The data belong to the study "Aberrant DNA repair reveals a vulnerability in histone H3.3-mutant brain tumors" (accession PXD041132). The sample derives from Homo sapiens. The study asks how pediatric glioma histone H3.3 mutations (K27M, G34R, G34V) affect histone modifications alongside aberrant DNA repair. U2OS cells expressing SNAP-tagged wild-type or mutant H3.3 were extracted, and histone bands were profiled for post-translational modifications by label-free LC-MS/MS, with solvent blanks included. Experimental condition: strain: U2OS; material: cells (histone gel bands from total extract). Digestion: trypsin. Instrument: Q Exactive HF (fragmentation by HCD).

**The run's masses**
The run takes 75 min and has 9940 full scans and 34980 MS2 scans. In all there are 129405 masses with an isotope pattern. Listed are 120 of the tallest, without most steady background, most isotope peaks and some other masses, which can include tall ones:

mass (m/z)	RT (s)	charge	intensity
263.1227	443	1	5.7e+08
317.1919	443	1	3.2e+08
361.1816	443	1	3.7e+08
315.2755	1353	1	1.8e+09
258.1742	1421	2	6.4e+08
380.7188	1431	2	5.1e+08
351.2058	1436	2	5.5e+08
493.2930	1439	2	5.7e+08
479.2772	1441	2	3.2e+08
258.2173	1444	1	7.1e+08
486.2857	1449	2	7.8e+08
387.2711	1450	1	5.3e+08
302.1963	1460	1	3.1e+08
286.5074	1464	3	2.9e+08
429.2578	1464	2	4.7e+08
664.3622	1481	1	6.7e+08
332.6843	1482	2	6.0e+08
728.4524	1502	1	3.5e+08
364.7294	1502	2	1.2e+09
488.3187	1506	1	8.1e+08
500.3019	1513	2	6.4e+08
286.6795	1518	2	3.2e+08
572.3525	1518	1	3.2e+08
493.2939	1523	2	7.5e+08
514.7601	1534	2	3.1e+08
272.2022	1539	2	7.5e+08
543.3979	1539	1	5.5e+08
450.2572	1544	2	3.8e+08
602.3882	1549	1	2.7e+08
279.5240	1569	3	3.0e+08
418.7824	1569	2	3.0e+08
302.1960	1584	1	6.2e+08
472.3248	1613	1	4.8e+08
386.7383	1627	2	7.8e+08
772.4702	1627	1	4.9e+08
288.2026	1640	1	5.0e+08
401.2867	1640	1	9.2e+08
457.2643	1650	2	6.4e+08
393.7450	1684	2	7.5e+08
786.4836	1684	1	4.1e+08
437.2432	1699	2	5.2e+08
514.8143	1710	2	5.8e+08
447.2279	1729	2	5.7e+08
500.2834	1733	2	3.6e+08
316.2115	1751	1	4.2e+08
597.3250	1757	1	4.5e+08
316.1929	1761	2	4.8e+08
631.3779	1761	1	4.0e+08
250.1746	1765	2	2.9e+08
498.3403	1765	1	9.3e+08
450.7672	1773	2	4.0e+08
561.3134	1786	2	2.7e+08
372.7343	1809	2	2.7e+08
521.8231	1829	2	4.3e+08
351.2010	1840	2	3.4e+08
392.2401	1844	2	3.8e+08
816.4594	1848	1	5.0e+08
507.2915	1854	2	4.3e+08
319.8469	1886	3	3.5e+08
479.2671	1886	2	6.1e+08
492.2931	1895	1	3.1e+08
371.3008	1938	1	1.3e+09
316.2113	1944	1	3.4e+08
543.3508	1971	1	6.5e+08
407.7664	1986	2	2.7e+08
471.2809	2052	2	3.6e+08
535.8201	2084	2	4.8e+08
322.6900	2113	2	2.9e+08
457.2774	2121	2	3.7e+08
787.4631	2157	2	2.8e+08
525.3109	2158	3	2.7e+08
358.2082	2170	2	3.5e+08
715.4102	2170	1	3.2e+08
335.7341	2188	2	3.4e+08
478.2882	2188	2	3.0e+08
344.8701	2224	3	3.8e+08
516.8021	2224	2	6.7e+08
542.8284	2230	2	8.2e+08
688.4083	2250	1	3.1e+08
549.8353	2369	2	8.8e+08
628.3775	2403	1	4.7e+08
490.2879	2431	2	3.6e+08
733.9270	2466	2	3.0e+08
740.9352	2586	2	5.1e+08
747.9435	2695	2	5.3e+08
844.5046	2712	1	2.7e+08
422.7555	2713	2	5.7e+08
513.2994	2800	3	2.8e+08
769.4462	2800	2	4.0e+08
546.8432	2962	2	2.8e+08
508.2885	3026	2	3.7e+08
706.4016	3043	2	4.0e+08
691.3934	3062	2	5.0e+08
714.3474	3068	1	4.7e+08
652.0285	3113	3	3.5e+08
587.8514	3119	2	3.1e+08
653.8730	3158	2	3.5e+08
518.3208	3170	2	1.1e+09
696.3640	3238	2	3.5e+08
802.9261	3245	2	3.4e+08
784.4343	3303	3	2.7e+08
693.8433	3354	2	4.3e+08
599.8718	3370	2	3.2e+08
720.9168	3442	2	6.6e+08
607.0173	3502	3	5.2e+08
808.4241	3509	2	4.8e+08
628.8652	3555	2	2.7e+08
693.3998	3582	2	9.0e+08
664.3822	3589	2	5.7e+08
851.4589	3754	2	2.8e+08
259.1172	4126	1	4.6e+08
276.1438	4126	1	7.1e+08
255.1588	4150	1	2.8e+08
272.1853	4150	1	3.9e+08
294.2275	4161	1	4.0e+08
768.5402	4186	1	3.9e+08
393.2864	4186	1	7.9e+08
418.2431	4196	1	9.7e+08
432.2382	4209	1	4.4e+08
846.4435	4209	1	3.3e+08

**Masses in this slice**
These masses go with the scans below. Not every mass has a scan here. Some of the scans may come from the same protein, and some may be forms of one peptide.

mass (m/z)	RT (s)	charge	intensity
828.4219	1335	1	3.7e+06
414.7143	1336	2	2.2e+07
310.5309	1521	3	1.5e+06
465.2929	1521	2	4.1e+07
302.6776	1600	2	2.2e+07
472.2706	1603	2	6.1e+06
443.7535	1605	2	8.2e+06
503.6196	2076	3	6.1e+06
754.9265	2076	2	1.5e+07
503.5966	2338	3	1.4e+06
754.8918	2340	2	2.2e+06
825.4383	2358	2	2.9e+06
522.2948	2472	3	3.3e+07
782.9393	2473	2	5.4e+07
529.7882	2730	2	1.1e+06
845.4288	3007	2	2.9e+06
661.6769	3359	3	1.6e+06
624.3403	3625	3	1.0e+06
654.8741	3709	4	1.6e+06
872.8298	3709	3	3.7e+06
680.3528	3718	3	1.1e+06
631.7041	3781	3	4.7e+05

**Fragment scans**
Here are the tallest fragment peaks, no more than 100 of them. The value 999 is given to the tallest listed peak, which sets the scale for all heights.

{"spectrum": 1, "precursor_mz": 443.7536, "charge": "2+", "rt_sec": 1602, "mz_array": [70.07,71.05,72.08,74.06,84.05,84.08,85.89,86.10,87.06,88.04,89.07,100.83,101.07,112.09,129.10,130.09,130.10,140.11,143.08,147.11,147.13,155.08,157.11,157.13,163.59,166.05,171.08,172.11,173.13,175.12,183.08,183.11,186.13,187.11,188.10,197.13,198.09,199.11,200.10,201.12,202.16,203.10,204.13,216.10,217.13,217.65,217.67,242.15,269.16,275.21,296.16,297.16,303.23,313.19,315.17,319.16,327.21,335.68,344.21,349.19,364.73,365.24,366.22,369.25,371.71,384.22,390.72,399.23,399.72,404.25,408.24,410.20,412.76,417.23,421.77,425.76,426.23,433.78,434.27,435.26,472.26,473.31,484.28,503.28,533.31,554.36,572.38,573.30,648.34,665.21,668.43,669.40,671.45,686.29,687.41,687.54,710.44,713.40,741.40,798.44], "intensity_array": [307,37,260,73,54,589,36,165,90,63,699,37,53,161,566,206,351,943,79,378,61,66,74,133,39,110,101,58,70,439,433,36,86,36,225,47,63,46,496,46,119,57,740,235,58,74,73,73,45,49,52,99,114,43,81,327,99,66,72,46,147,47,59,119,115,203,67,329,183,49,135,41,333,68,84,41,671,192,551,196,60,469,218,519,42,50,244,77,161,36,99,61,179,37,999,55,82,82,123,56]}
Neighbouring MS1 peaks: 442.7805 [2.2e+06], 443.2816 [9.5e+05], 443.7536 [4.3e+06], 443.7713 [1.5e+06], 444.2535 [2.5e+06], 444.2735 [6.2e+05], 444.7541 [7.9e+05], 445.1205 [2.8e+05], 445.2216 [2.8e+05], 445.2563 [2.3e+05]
Fragment assignments: 84.05 [Imm-Q-NH3]; 84.08 [Imm-K-NH3]; 88.04 [Imm-D]; 101.07 [Imm-Q]; 129.10 [y1-H2O]; 130.09 [y1-NH3]; 147.11 [y1]; 172.11 [a2]; 183.08 [b2-NH3]; 186.13 [y2-H2O]; 187.11 [y2-NH3]; 200.10 [b2]; 204.13 [y2]; 319.16 [y3]; 344.21 [y5++]; 366.22 [b3-H2O]; 384.22 [b3]; 399.23 [y6-H2O++]; 399.72 [y6-NH3++]; 408.24 [y6++]; 484.28 [internal K(+56.03)K(+56.03)D]; 503.28 [y4]; 687.41 [y5]; 798.44 [y6-NH3]
First choice: AQK(+56.03)K(+56.03)DGK
Posterior probability: 90%
Protein: Histone H2B type 1-D (H2BC5, P58876) (or a close relative)

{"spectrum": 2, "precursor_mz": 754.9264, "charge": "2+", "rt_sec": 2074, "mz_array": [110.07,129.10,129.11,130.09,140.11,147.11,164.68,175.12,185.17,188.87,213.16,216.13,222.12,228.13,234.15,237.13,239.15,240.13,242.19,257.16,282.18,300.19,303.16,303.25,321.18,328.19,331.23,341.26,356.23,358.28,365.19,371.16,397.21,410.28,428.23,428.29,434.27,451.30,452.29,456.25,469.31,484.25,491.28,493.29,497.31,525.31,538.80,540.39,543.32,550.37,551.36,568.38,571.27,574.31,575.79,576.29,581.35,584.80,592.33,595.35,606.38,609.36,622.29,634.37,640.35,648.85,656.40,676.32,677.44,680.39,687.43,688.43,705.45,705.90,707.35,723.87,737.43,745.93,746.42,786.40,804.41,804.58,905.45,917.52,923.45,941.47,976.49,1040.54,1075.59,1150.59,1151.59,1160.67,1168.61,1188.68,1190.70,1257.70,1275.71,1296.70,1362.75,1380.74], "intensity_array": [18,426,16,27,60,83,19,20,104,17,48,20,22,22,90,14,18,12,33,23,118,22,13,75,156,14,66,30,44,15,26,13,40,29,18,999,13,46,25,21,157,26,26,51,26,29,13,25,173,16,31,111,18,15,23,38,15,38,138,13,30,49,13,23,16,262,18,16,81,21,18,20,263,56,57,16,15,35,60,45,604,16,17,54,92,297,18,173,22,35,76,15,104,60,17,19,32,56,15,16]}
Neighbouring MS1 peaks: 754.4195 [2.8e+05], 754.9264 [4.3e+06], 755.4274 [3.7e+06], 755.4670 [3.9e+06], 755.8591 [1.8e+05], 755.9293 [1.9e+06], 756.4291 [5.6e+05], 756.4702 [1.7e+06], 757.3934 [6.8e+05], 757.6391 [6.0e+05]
Fragment assignments: 110.07 [Imm-H]; 129.10 [y1-H2O]; 130.09 [y1-NH3]; 147.11 [y1]; 185.17 [a2]; 213.16 [b2]; 216.13 [y2-H2O]; 228.13 [internal QV]; 234.15 [y2]; 237.13 [internal VH]; 242.19 [internal LK]; 257.16 [internal KQ]; 303.16 [y3-H2O]; 321.18 [y3]; 341.26 [b3]; 356.23 [internal KQV]; 365.19 [internal QVH]; 371.16 [internal PDTG]; 434.27 [y4]; 451.30 [b4-H2O]; 452.29 [b4-NH3]; 469.31 [b4]; 491.28 [y5]; 493.29 [internal KQVH]; 550.37 [b5-H2O]; 551.36 [b5-NH3]; 568.38 [b5]; 571.27 [internal PDTGIS]; 575.79 [y11-H2O++]; 576.29 [y11-NH3++]; 584.80 [y11++]; 592.33 [y6]; 648.85 [y12++]; 677.44 [a6]; 687.43 [b6-H2O]; 705.45 [b6]; 745.93 [p-H2O++]; 746.42 [p-NH3++]; 786.40 [y8-H2O]; 804.41 [y8]; 917.52 [b8]; 923.45 [y9-H2O]; 941.47 [y9]; 1040.54 [y10]; 1075.59 [b10]; 1150.59 [y11-H2O]; 1168.61 [y11]; 1188.68 [b11]; 1257.70 [b12-H2O]; 1275.71 [b12]; 1296.70 [y12]; 1362.75 [b13]
First choice: VLKQVHPDTGISSK
Posterior probability: 99%
Protein: Histone H2B type 1-D (H2BC5, P58876) (or a close relative)

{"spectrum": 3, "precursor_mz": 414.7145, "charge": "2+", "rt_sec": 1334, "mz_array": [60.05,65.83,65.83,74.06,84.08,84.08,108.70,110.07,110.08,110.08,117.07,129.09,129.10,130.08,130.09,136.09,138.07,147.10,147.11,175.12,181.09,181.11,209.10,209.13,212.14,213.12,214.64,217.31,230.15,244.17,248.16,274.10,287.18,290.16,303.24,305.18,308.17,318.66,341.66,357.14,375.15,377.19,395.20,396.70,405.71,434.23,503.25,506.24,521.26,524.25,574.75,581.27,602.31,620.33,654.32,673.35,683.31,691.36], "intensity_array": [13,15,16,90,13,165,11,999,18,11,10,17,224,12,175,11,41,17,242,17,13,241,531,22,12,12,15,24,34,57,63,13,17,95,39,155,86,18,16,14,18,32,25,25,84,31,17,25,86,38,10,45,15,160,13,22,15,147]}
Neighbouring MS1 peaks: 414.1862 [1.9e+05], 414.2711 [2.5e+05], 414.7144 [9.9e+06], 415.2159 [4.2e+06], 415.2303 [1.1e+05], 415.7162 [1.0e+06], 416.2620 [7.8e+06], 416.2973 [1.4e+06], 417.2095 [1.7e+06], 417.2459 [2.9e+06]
Fragment assignments: 60.05 [Imm-S]; 74.06 [Imm-T]; 84.08 [Imm-K-NH3]; 110.07 [Imm-H]; 129.10 [y1-H2O]; 130.09 [y1-NH3]; 147.11 [y1]; 181.11 [a2]; 209.10 [b2]; 230.15 [y2-H2O]; 248.16 [y2]; 287.18 [y3-H2O]; 290.16 [b3-H2O]; 305.18 [y3]; 308.17 [b3]; 341.66 [b7++]; 375.15 [internal SEGT]; 377.19 [b4-H2O]; 395.20 [b4]; 405.71 [p-H2O++]; 434.23 [y4]; 503.25 [y5-H2O]; 506.24 [b5-H2O]; 521.26 [y5]; 524.25 [b5]; 581.27 [b6]; 620.33 [y6]; 673.35 [y7-H2O]; 691.36 [y7]
First choice: HAVSEGTK
Posterior probability: 99%
Protein: Histone H2B type 1-D (H2BC5, P58876) (or a close relative)

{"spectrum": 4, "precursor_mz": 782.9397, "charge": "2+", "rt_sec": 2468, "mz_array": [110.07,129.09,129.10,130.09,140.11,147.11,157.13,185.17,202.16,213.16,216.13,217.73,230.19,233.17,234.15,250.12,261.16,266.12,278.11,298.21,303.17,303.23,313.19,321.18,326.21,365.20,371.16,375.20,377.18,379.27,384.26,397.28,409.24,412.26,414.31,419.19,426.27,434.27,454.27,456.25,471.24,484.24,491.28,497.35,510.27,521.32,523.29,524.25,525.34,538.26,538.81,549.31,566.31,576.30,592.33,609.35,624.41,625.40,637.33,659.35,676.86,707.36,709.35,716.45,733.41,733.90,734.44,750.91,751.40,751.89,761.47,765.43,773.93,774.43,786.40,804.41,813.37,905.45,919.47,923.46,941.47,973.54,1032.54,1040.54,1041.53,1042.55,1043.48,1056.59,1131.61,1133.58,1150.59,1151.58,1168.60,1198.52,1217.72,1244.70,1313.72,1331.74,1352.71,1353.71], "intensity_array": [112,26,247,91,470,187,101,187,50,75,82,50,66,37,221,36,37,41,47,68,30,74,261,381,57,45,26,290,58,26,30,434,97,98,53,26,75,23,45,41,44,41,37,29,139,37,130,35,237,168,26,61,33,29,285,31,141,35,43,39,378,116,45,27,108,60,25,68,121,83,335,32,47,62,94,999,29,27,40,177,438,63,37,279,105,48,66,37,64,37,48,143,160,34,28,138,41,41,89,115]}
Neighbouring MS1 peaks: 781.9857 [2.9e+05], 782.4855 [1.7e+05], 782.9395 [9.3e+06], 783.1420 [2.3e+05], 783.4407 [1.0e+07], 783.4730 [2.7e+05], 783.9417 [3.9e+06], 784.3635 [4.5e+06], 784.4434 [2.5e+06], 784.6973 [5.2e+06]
Against scan 2, the neutral mass is about 56.03 Da heavier. The peaks in common include that scan's y3, y4, y5, y6, y8, y9, y10 and y11. Shifted by that mass: that scan's b3 to 397.28, b4 to 525.34, b5 to 624.41, b6 to 761.47, b8 to 973.54.
Fragment assignments: 110.07 [Imm-H]; 129.10 [y1-H2O]; 130.09 [y1-NH3]; 147.11 [y1]; 185.17 [a2]; 213.16 [b2]; 216.13 [y2-H2O]; 234.15 [y2]; 298.21 [internal LK(+56.03)]; 303.17 [y3-H2O]; 313.19 [internal K(+56.03)Q]; 321.18 [y3]; 365.20 [internal QVH]; 371.16 [internal PDTG]; 379.27 [b3-H2O]; 397.28 [b3]; 412.26 [internal K(+56.03)QV]; 426.27 [internal LK(+56.03)Q]; 434.27 [y4]; 471.24 [y9++]; 484.24 [internal PDTGI]; 491.28 [y5]; 497.35 [a4]; 525.34 [b4]; 549.31 [internal K(+56.03)QVH]; 566.31 [b10++]; 576.30 [y11-NH3++]; 592.33 [y6]; 624.41 [b5]; 676.86 [y12++]; 707.36 [y7]; 733.41 [y13++]; 761.47 [b6]; 773.93 [p-H2O++]; 774.43 [p-NH3++]; 786.40 [y8-H2O]; 804.41 [y8]; 923.46 [y9-H2O]; 941.47 [y9]; 973.54 [b8]; 1040.54 [y10]; 1056.59 [b9-H2O]; 1131.61 [b10]; 1150.59 [y11-H2O]; 1151.58 [y11-NH3]; 1168.60 [y11]; 1244.70 [b11]; 1313.72 [b12-H2O]; 1331.74 [b12]; 1352.71 [y12]; 1353.71 [y12 isotope]
First choice: VLK(+56.03)QVHPDTGISSK
Posterior probability: 90%
Protein: Histone H2B type 1-D (H2BC5, P58876) (or a close relative)

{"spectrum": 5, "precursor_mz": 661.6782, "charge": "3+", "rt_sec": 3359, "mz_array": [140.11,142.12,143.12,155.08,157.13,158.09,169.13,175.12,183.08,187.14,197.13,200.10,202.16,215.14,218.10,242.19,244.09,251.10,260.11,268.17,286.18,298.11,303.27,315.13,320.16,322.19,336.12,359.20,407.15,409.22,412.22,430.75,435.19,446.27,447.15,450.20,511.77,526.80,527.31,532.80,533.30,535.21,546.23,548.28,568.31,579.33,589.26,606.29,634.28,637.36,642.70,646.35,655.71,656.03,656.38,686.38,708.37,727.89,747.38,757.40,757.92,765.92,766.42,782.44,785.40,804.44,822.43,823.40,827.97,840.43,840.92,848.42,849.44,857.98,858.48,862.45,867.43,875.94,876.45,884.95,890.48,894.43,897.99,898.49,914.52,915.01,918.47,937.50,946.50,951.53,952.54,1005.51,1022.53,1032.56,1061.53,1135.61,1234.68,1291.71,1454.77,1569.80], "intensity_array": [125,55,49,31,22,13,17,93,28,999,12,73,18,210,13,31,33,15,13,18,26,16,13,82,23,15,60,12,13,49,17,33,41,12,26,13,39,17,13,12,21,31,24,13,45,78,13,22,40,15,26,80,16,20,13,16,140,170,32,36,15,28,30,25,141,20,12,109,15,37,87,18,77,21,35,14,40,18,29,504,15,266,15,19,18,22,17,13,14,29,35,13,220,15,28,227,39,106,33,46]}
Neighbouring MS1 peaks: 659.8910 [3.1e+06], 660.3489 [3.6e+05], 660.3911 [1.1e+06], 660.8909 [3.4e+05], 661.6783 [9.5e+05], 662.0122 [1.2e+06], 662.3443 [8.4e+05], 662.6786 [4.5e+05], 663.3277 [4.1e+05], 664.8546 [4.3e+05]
Fragment assignments: 158.09 [y1-NH3]; 175.12 [y1]; 187.14 [a2]; 197.13 [b2-H2O]; 200.10 [internal AQ]; 215.14 [b2]; 242.19 [internal LK]; 244.09 [internal QD]; 268.17 [b3-H2O]; 286.18 [b3]; 315.13 [internal AQD]; 320.16 [internal YGV]; 322.19 [y2]; 336.12 [internal DYG]; 409.22 [y3]; 435.19 [internal DYGV]; 511.77 [y9++]; 568.31 [y10++]; 579.33 [y5]; 646.35 [y12++]; 708.37 [y6]; 727.89 [y13++]; 785.40 [y14++]; 823.40 [y7]; 840.43 [y15-H2O++]; 840.92 [y15-NH3++]; 848.42 [b8]; 849.44 [y15++]; 875.94 [y16-H2O++]; 876.45 [y16-H2O++ isotope]; 884.95 [y16++]; 894.43 [y8]; 1005.51 [y9-NH3]; 1022.53 [y9]; 1135.61 [y10]; 1234.68 [y11]; 1291.71 [y12]; 1454.77 [y13]; 1569.80 [y14]
First choice: TIAQDYGVLKADEGISFR
Posterior probability: 99%
Protein: Peroxiredoxin-1 (PRDX1, Q06830)

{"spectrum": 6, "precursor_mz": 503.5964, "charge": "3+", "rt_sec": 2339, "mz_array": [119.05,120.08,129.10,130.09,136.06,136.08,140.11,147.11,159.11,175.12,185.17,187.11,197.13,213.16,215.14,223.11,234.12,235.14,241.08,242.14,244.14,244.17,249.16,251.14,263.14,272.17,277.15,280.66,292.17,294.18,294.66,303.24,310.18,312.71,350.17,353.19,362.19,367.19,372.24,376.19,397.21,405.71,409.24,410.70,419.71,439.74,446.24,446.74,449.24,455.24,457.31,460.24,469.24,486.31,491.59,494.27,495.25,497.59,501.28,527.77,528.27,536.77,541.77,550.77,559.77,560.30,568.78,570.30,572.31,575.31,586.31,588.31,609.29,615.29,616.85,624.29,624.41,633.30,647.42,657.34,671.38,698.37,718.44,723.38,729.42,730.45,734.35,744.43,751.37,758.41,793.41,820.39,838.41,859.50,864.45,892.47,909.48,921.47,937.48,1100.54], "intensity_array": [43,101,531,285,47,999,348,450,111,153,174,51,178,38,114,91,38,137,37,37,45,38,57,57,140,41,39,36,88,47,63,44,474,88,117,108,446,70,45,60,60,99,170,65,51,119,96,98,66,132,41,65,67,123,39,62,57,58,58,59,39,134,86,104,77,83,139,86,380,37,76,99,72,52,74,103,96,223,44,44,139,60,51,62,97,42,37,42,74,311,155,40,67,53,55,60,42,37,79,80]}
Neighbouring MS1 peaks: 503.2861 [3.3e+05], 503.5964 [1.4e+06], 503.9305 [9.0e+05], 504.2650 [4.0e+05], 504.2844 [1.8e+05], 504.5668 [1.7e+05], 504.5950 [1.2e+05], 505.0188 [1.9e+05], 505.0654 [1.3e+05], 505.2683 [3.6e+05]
Fragment assignments: 129.10 [y1-H2O]; 130.09 [y1-NH3]; 136.08 [Imm-Y]; 147.11 [y1]; 159.11 [internal SV-CO]; 187.11 [internal SV]; 235.14 [internal VY-CO]; 242.14 [b4-H2O++]; 244.14 [b2]; 251.14 [b4++]; 263.14 [internal VY]; 292.17 [y2-H2O]; 294.66 [b5++]; 310.18 [y2]; 350.17 [internal YSV]; 367.19 [b6-H2O++]; 372.24 [b3]; 376.19 [b6++]; 409.24 [y3]; 410.70 [b7-H2O++]; 419.71 [b7++]; 449.24 [internal SVYV]; 460.24 [b8-H2O++]; 469.24 [b8++]; 497.59 [p-H2O+++]; 501.28 [b4]; 541.77 [b9-H2O++]; 550.77 [b9++]; 570.30 [b5-H2O]; 572.31 [y4]; 588.31 [b5]; 671.38 [y5]; 723.38 [a6]; 734.35 [b6-NH3]; 751.37 [b6]; 758.41 [y6]; 820.39 [b7-H2O]; 838.41 [b7]; 909.48 [a8]; 921.47 [y7]; 937.48 [b8]; 1100.54 [b9]
First choice: SRKESYSVYVYK
Posterior probability: 99%
Protein: Histone H2B type 1-D (H2BC5, P58876) (or a close relative)

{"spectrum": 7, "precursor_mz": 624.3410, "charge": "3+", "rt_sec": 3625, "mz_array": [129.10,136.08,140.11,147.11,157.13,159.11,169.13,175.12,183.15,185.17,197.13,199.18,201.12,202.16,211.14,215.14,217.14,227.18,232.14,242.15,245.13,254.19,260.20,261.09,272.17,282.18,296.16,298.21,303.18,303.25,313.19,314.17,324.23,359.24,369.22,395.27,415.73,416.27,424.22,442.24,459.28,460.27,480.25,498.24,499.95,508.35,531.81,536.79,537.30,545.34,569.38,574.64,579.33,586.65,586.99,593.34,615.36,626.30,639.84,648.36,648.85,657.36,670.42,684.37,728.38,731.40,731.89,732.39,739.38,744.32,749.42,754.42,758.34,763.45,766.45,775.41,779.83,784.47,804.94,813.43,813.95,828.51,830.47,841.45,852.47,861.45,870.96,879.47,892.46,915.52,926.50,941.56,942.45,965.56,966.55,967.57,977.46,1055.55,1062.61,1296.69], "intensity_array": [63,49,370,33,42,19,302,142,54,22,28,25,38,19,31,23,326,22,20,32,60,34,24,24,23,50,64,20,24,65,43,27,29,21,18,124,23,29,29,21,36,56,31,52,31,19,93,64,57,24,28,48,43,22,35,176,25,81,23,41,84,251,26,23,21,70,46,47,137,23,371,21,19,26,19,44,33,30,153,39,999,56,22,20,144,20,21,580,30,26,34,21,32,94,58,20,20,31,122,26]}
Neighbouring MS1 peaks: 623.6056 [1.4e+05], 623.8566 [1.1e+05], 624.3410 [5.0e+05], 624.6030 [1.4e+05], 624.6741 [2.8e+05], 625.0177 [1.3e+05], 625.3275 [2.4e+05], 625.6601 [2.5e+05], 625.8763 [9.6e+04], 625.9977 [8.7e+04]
Fragment assignments: 175.12 [y1]; 199.18 [internal LL-CO]; 217.14 [a2]; 227.18 [internal LL]; 242.15 [internal QL]; 245.13 [b2]; 261.09 [internal ME]; 296.16 [internal EK(+56.03)-H2O]; 303.18 [y2]; 313.19 [internal K(+56.03)Q]; 314.17 [internal EK(+56.03)]; 415.73 [y6++]; 459.28 [y3]; 480.25 [y7++]; 499.95 [y11+++]; 536.79 [y8++]; 586.65 [y13+++]; 586.99 [y13+++ isotope]; 593.34 [y9++]; 648.36 [y10-H2O++]; 648.85 [y10-NH3++]; 657.36 [y10++]; 684.37 [y5-NH3]; 749.42 [y11++]; 804.94 [y12-H2O++]; 813.43 [y6-NH3]; 813.95 [y12++]; 870.96 [y13-NH3++]; 879.47 [y13++]; 1055.55 [y8-NH3]; 1296.69 [y10-NH3]
First choice: IMEK(+56.03)QLLEELERQR
Posterior probability: 90%
Protein: Arginine and glutamate-rich protein 1 (ARGLU1, Q9NWB6)

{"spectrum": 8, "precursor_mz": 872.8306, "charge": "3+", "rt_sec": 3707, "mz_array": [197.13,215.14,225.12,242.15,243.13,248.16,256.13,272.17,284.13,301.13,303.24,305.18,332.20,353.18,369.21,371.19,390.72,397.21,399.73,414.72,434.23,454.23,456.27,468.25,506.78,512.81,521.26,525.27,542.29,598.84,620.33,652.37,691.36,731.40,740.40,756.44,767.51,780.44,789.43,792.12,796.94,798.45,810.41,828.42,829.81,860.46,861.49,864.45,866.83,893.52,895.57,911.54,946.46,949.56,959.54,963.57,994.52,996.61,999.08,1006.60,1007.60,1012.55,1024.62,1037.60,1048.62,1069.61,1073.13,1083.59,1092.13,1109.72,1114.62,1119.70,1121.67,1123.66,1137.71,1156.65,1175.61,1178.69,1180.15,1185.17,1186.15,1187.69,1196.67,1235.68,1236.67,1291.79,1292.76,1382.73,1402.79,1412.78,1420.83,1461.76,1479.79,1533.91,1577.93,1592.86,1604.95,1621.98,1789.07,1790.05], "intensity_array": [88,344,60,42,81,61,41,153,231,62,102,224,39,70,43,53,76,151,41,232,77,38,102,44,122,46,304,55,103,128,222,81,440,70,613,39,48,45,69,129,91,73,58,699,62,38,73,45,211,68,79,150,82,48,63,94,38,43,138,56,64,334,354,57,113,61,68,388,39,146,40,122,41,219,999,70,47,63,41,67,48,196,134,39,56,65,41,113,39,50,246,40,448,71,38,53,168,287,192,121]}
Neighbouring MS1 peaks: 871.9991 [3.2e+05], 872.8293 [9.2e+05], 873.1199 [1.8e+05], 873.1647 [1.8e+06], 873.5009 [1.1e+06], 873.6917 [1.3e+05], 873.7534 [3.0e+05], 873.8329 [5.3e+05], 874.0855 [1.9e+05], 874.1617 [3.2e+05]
Relative to scan 3, the neutral mass is about 1788.06 Da heavier. Recurring here: scan 3's y2, y3, y4, y5, y6 and y7. Moved by the same mass, divided by the ion's charge: scan 3's b7++ to 1235.68 (b23++ here).
Fragment assignments: 215.14 [a2]; 225.12 [b2-H2O]; 242.15 [internal IQ]; 243.13 [b2]; 248.16 [y2]; 284.13 [internal PGE]; 305.18 [y3]; 353.18 [b3-H2O]; 371.19 [b3]; 390.72 [b7-H2O++]; 397.21 [internal LPGE]; 399.73 [b7++]; 414.72 [y8++]; 434.23 [y4]; 454.23 [b4-H2O]; 456.27 [b8++]; 468.25 [internal PGELA]; 506.78 [y9++]; 512.81 [b9++]; 521.26 [y5]; 525.27 [b5-H2O]; 542.29 [y10++]; 598.84 [y11++]; 620.33 [y6]; 652.37 [internal PGELAK(+56.03)]; 691.36 [y7]; 740.40 [y14++]; 780.44 [b7-H2O]; 792.12 [y22+++]; 796.94 [y15++]; 798.45 [b7]; 810.41 [y8-H2O]; 828.42 [y8]; 866.83 [p-H2O+++]; 893.52 [b8-H2O]; 911.54 [b8]; 963.57 [b17++]; 999.08 [b18++]; 1006.60 [b9-H2O]; 1007.60 [b9-NH3]; 1012.55 [y9]; 1024.62 [b9]; 1037.60 [y19++]; 1048.62 [b19++]; 1073.13 [y20++]; 1083.59 [y10]; 1092.13 [b20++]; 1119.70 [b10-H2O]; 1123.66 [y21++]; 1137.71 [b10]; 1156.65 [b21++]; 1185.17 [b22++]; 1187.69 [y22++]; 1196.67 [y11]; 1235.68 [b23++]; 1291.79 [b12]; 1382.73 [y13]; 1420.83 [b13]; 1479.79 [y14]; 1533.91 [b14]; 1604.95 [b15]; 1789.07 [b16]
First choice: EIQTAVRLLLPGELAK(+56.03)HAVSEGTK
Posterior probability: 90%
Protein: Histone H2B type 1-D (H2BC5, P58876) (or a close relative)

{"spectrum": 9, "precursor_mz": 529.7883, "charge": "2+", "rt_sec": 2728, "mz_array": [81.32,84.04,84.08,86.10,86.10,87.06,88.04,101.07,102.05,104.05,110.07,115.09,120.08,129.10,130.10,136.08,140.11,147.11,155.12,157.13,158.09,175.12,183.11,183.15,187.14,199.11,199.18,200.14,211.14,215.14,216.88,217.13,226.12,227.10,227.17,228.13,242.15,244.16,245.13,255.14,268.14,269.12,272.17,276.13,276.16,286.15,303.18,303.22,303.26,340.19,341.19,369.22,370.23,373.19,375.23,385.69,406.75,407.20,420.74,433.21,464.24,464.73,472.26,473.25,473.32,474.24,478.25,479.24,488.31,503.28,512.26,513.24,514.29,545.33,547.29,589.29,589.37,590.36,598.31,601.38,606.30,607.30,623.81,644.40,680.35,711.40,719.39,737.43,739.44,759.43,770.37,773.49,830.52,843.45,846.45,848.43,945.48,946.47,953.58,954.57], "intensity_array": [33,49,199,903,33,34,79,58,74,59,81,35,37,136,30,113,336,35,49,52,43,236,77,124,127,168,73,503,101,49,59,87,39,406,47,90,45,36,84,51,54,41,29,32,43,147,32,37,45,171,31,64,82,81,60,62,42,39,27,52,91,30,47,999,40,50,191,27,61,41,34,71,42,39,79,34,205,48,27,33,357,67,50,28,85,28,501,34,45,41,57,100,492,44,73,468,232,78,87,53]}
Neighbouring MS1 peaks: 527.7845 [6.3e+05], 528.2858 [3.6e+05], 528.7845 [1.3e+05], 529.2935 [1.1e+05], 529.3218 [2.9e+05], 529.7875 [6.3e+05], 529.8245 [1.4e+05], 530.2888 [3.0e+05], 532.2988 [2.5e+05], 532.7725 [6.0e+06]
Fragment assignments: 84.04 [Imm-E-H2O]; 86.10 [Imm-L/I]; 101.07 [Imm-Q]; 102.05 [Imm-E]; 104.05 [Imm-M]; 158.09 [y1-NH3]; 175.12 [y1]; 183.15 [a2]; 199.11 [internal PE-CO]; 211.14 [b2]; 227.10 [internal PE]; 242.15 [internal IQ]; 340.19 [b3]; 464.24 [y8-H2O++]; 464.73 [y8-NH3++]; 473.25 [y8++]; 478.25 [y4]; 606.30 [y5]; 719.39 [y6]; 848.43 [y7]; 945.48 [y8]
First choice: IPEIQATMR
Posterior probability: 99%
Protein: Charged multivesicular body protein 3 (CHMP3, Q9Y3E7)

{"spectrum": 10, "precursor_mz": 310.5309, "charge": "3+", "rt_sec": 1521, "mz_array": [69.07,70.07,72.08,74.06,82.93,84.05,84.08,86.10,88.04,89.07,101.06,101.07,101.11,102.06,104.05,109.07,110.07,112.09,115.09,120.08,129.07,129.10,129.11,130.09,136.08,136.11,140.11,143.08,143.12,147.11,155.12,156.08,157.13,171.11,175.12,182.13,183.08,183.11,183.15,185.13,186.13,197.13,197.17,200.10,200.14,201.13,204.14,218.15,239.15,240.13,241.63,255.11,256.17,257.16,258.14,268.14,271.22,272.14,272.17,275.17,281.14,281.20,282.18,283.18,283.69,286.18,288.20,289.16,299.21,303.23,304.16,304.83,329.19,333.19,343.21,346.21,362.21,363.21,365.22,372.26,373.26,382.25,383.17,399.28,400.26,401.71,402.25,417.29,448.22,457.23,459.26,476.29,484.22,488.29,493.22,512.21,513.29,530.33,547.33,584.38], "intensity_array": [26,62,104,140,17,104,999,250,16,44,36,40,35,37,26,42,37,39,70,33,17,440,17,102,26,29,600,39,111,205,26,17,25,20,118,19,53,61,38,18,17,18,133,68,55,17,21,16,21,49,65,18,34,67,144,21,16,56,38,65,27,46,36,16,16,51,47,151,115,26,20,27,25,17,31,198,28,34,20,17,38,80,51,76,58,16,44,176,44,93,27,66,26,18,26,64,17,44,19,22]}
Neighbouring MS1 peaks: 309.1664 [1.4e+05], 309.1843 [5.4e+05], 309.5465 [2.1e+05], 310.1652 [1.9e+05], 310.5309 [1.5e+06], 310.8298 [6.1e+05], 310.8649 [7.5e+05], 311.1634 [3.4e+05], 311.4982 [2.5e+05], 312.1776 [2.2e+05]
Fragment assignments: 72.08 [Imm-V]; 74.06 [y1++]; 84.05 [Imm-Q-NH3]; 84.08 [Imm-K-NH3]; 101.07 [Imm-Q]; 101.11 [a1]; 129.10 [y1-H2O]; 130.09 [y1-NH3]; 147.11 [y1]; 182.13 [b2-H2O]; 183.11 [b2-NH3]; 200.14 [b2]; 257.16 [y2-H2O]; 258.14 [y2-NH3]; 271.22 [a3]; 275.17 [y2]; 281.20 [b3-H2O]; 282.18 [b3-NH3]; 283.69 [b5-H2O++]; 299.21 [b3]; 329.19 [y3-NH3]; 346.21 [y3]; 372.26 [a4]; 382.25 [b4-H2O]; 400.26 [b4]; 530.33 [y4]; 584.38 [b5]
First choice: KAVTK(+56.03)AQK
Posterior probability: 90%
Protein: Histone H2B type 1-D (H2BC5, P58876) (or a close relative)

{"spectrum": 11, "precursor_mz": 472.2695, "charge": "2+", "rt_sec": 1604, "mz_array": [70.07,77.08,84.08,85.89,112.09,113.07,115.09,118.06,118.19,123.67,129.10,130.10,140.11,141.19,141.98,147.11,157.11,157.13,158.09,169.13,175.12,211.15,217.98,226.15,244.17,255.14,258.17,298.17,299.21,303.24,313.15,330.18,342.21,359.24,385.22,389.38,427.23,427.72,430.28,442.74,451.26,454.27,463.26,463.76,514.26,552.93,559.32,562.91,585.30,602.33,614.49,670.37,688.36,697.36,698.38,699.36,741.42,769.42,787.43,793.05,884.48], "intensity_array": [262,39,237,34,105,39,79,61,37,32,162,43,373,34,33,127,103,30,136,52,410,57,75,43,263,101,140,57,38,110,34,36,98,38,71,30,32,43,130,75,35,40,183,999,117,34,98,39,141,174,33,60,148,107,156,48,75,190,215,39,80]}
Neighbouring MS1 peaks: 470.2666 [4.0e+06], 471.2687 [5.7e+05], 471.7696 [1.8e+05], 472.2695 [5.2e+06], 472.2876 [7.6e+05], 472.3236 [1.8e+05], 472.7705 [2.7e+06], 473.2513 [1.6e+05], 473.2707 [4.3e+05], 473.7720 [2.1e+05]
Fragment assignments: 112.09 [Imm-R-NH3]; 157.11 [y1-H2O]; 158.09 [y1-NH3]; 175.12 [y1]; 342.21 [y2-NH3]; 359.24 [y2]; 385.22 [b3]; 430.28 [y3]; 463.26 [p-H2O++]; 463.76 [p-NH3++]; 514.26 [b4]; 559.32 [y4]; 585.30 [b5]; 688.36 [y5]; 741.42 [a6]; 769.42 [b6]; 787.43 [y6]
First choice: RVEEAK(+56.03)R
Posterior probability: 90%
Protein: Arginine and glutamate-rich protein 1 (ARGLU1, Q9NWB6)

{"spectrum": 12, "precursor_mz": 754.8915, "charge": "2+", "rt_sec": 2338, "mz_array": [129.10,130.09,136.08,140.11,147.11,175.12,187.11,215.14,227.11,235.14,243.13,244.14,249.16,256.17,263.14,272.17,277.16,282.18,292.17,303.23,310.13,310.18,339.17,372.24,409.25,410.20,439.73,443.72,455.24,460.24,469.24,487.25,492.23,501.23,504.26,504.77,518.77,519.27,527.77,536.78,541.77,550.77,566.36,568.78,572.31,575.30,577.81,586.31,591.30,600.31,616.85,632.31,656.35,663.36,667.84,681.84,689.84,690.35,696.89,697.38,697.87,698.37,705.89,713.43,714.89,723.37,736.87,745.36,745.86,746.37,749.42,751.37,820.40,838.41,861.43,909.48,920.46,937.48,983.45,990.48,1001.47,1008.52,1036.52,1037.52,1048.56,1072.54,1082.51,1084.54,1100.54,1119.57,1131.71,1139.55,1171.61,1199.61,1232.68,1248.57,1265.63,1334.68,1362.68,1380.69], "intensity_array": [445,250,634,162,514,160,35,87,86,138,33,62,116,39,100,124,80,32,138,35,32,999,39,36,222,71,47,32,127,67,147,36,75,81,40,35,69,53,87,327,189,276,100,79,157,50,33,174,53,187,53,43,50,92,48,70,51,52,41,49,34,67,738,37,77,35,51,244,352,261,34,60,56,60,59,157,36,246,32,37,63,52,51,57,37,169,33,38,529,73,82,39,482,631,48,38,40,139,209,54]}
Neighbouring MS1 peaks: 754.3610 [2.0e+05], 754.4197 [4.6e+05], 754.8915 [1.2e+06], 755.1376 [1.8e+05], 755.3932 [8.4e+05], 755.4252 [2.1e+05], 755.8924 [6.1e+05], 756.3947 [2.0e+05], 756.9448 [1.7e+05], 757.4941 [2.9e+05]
Same neutral mass as scan 6, in a different charge state and at about the same time. Shared peaks include that scan's b8, b8++, b9, b9++, y1, y2, y3 and y4.
Fragment assignments: 129.10 [y1-H2O]; 130.09 [y1-NH3]; 136.08 [Imm-Y]; 147.11 [y1]; 187.11 [internal SV]; 227.11 [b2-NH3]; 235.14 [internal VY-CO]; 244.14 [b2]; 263.14 [internal VY]; 292.17 [y2-H2O]; 310.18 [y2]; 372.24 [b3]; 409.25 [y3]; 460.24 [b8-H2O++]; 469.24 [b8++]; 541.77 [b9-H2O++]; 550.77 [b9++]; 572.31 [y4]; 591.30 [b10-H2O++]; 600.31 [b10++]; 681.84 [b11++]; 746.37 [p-NH3++]; 751.37 [b6]; 820.40 [b7-H2O]; 838.41 [b7]; 909.48 [a8]; 937.48 [b8]; 1072.54 [a9]; 1100.54 [b9]; 1171.61 [a10]; 1199.61 [b10]; 1265.63 [y10]; 1334.68 [a11]; 1362.68 [b11]
First choice: SRKESYSVYVYK
Posterior probability: 99%
Protein: Histone H2B type 1-D (H2BC5, P58876) (or a close relative)

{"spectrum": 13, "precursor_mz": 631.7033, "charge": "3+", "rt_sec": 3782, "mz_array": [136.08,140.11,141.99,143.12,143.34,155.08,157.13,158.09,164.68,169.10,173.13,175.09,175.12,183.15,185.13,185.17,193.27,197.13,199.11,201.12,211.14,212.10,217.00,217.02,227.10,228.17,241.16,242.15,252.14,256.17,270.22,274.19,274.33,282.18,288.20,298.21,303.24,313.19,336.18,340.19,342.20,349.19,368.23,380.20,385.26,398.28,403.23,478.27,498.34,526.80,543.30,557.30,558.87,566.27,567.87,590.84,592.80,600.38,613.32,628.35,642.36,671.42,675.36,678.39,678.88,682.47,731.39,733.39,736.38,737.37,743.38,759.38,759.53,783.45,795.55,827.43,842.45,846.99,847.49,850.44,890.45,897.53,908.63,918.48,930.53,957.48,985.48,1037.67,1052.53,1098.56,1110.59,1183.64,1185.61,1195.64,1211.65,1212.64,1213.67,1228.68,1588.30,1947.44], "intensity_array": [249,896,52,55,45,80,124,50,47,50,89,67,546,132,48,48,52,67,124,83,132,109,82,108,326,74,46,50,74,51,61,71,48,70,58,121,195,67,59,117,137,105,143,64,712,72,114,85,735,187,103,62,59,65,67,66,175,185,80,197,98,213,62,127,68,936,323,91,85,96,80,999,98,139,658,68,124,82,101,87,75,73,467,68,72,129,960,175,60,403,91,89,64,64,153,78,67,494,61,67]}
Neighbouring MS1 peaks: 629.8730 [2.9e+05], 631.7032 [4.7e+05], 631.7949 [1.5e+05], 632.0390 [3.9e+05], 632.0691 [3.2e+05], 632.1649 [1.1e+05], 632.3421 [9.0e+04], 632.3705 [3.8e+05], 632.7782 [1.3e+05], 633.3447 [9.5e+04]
Fragment assignments: 158.09 [y1-NH3]; 173.13 [a2]; 175.12 [y1]; 183.15 [internal LP-CO]; 199.11 [internal PE-CO]; 201.12 [b2]; 211.14 [internal LP]; 227.10 [internal PE]; 270.22 [internal LK(+56.03)-CO]; 282.18 [b3-H2O]; 288.20 [y2]; 298.21 [internal LK(+56.03)]; 340.19 [internal PEL]; 368.23 [y3-NH3]; 380.20 [b7++]; 385.26 [y3]; 398.28 [y6++]; 498.34 [y4]; 558.87 [y9-H2O++]; 567.87 [y9++]; 628.35 [b6]; 682.47 [y5]; 731.39 [a7]; 759.38 [b7]; 795.55 [y6]; 846.99 [y14++]; 847.49 [y14++ isotope]; 897.53 [y15++]; 908.63 [y7]; 957.48 [a9]; 985.48 [b9]; 1037.67 [y8]; 1098.56 [b10]; 1183.64 [a11]; 1211.65 [b11]
First choice: VTVRDGMPELLK(+56.03)LPLR
Posterior probability: 90%
Protein: Aprataxin (APTX, Q7Z2E3)

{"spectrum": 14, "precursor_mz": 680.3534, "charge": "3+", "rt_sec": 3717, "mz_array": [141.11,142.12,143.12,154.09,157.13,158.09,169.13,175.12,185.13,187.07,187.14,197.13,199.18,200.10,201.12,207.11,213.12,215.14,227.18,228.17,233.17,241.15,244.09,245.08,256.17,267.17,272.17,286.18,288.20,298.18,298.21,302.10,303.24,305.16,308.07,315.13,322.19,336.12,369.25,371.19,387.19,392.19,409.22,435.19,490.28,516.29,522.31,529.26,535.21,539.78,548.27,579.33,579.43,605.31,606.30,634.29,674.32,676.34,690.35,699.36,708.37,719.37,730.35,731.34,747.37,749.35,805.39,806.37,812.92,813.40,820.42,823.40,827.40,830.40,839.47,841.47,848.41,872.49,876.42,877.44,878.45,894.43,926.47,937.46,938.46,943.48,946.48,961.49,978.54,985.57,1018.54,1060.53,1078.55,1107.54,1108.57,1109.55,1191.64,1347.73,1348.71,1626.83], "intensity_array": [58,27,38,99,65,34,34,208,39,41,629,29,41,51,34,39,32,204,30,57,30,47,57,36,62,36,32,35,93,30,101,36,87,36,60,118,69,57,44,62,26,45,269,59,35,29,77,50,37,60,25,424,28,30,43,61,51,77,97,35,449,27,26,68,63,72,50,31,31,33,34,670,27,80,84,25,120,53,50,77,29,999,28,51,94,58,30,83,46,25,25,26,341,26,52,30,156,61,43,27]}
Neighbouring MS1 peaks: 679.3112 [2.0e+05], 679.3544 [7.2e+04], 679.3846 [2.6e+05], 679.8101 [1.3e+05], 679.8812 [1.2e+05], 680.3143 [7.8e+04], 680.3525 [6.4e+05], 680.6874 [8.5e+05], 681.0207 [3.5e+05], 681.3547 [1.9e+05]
Compared with scan 5, this peptide measures about 56.03 Da heavier. Shared peaks include scan 5's b8, y1, y2, y3, y5, y6, y7 and y8. Shifted by that mass, divided by the ion's charge: that scan's y9 to 1078.55, y9++ to 539.78, y10 to 1191.64, y12 to 1347.73, y14++ to 813.40.
Fragment assignments: 157.13 [internal IA-CO]; 158.09 [y1-NH3]; 175.12 [y1]; 185.13 [internal IA]; 187.07 [internal AD]; 187.14 [a2]; 197.13 [b2-H2O]; 200.10 [internal AQ]; 201.12 [internal IS]; 215.14 [b2]; 228.17 [internal K(+56.03)A-CO]; 244.09 [internal QD]; 245.08 [internal DE]; 256.17 [internal K(+56.03)A]; 286.18 [b3]; 298.21 [internal LK(+56.03)]; 302.10 [internal DEG]; 305.16 [y2-NH3]; 315.13 [internal AQD]; 322.19 [y2]; 336.12 [internal DYG]; 369.25 [internal LK(+56.03)A]; 371.19 [internal K(+56.03)AD]; 387.19 [internal EGIS]; 392.19 [y3-NH3]; 409.22 [y3]; 435.19 [internal DYGV]; 522.31 [y4]; 529.26 [b5]; 539.78 [y9++]; 579.33 [y5]; 674.32 [b6-H2O]; 690.35 [y6-H2O]; 708.37 [y6]; 731.34 [b7-H2O]; 749.35 [b7]; 805.39 [y7-H2O]; 806.37 [y7-NH3]; 813.40 [y14++]; 820.42 [a8]; 823.40 [y7]; 830.40 [b8-H2O]; 848.41 [b8]; 876.42 [y8-H2O]; 877.44 [y15++]; 894.43 [y8]; 943.48 [b9-H2O]; 961.49 [b9]; 1060.53 [y9-H2O]; 1078.55 [y9]; 1191.64 [y10]; 1347.73 [y12]
First choice: TIAQDYGVLK(+56.03)ADEGISFR
Posterior probability: 90%
Protein: Peroxiredoxin-1 (PRDX1, Q06830)

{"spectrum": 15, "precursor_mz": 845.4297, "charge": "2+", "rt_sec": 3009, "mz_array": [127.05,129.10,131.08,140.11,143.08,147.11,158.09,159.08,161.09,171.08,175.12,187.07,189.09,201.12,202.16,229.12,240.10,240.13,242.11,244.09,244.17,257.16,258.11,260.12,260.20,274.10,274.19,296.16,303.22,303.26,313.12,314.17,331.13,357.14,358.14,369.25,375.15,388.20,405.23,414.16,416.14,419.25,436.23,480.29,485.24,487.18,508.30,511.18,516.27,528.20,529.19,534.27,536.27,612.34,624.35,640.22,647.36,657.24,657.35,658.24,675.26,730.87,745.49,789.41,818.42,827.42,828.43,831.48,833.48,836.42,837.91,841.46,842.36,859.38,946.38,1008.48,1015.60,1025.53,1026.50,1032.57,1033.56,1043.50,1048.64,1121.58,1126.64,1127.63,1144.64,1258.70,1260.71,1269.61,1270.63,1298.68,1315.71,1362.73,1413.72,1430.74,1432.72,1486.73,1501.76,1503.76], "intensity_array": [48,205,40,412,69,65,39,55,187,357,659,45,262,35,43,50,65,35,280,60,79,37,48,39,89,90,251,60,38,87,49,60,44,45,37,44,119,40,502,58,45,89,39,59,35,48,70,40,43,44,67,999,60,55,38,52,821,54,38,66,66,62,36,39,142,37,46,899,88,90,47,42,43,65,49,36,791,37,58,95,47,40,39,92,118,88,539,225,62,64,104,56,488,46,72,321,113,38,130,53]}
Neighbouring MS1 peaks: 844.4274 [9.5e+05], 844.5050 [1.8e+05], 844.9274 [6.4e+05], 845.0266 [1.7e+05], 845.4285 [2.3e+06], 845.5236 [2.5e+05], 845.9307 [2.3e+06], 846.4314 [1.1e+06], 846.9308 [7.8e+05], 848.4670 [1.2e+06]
Fragment assignments: 131.08 [internal SA-CO]; 158.09 [y1-NH3]; 159.08 [internal SA]; 161.09 [a2]; 171.08 [b2-H2O]; 175.12 [y1]; 187.07 [internal AD]; 189.09 [b2]; 242.11 [b3-H2O]; 244.09 [internal NE]; 257.16 [y2-NH3]; 260.12 [b3]; 274.10 [internal SAD]; 274.19 [y2]; 296.16 [internal EK(+56.03)-H2O]; 314.17 [internal EK(+56.03)]; 331.13 [internal SADG]; 357.14 [b4-H2O]; 358.14 [internal ADGN]; 369.25 [internal K(+56.03)K(+56.03)]; 375.15 [b4]; 388.20 [y3-NH3]; 405.23 [y3]; 414.16 [b5-H2O]; 416.14 [internal DGNE]; 508.30 [y7++]; 516.27 [y4-H2O]; 528.20 [b6-H2O]; 529.19 [b6-NH3]; 534.27 [y4]; 612.34 [internal NEK(+56.03)K(+56.03)]; 647.36 [y5]; 657.24 [b7-H2O]; 658.24 [b7-NH3]; 675.26 [b7]; 831.48 [y6]; 836.42 [p-H2O++]; 842.36 [b8-NH3]; 859.38 [b8]; 1015.60 [y7]; 1043.50 [b9]; 1144.64 [y8]; 1258.70 [y9]; 1298.68 [y10-NH3]; 1315.71 [y10]; 1413.72 [y11-NH3]; 1430.74 [y11]; 1501.76 [y12]
First choice: TSADGNEK(+56.03)K(+56.03)IEMVR
Posterior probability: 90%
Protein: 14-3-3 protein gamma (YWHAG, P61981)

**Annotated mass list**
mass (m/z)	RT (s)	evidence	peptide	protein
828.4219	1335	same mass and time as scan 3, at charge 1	HAVSEGTK	H2BC5 (or a close relative)
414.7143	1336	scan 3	HAVSEGTK	H2BC5 (or a close relative)
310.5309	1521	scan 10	KAVTK(+56.03)AQK	H2BC5 (or a close relative)
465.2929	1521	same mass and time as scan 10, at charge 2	KAVTK(+56.03)AQK	H2BC5 (or a close relative)
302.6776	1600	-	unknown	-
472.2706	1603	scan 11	RVEEAK(+56.03)R	ARGLU1
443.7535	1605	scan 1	AQK(+56.03)K(+56.03)DGK	H2BC5 (or a close relative)
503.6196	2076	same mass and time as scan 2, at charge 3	VLKQVHPDTGISSK	H2BC5 (or a close relative)
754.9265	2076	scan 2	VLKQVHPDTGISSK	H2BC5 (or a close relative)
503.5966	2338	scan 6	SRKESYSVYVYK	H2BC5 (or a close relative)
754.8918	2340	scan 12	SRKESYSVYVYK	H2BC5 (or a close relative)
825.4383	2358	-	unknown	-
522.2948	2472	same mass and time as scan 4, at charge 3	VLK(+56.03)QVHPDTGISSK	H2BC5 (or a close relative)
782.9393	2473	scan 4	VLK(+56.03)QVHPDTGISSK	H2BC5 (or a close relative)
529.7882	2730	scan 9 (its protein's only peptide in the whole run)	IPEIQATMR	CHMP3 (rests on one peptide)
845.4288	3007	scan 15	TSADGNEK(+56.03)K(+56.03)IEMVR	YWHAG
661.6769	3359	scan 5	TIAQDYGVLKADEGISFR	PRDX1
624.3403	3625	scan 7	IMEK(+56.03)QLLEELERQR	ARGLU1
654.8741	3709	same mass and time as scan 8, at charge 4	EIQTAVRLLLPGELAK(+56.03)HAVSEGTK	H2BC5 (or a close relative)
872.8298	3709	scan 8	EIQTAVRLLLPGELAK(+56.03)HAVSEGTK	H2BC5 (or a close relative)
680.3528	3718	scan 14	TIAQDYGVLK(+56.03)ADEGISFR	PRDX1
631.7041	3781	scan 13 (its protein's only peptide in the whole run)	VTVRDGMPELLK(+56.03)LPLR	APTX (rests on one peptide)

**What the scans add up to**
- Scans 1, 2, 3, 4, 6, 8, 10 and 12: 6 peptides of Histone H2B type 1-D (H2BC5, P58876). These scans cover residues 17-28, 33-58 and 94-117 of its 126 residues. Each could also come from a close relative.
- Scans 7 and 11: 2 peptides of Arginine and glutamate-rich protein 1 (ARGLU1, Q9NWB6). These scans cover residues 160-180 of its 273 residues.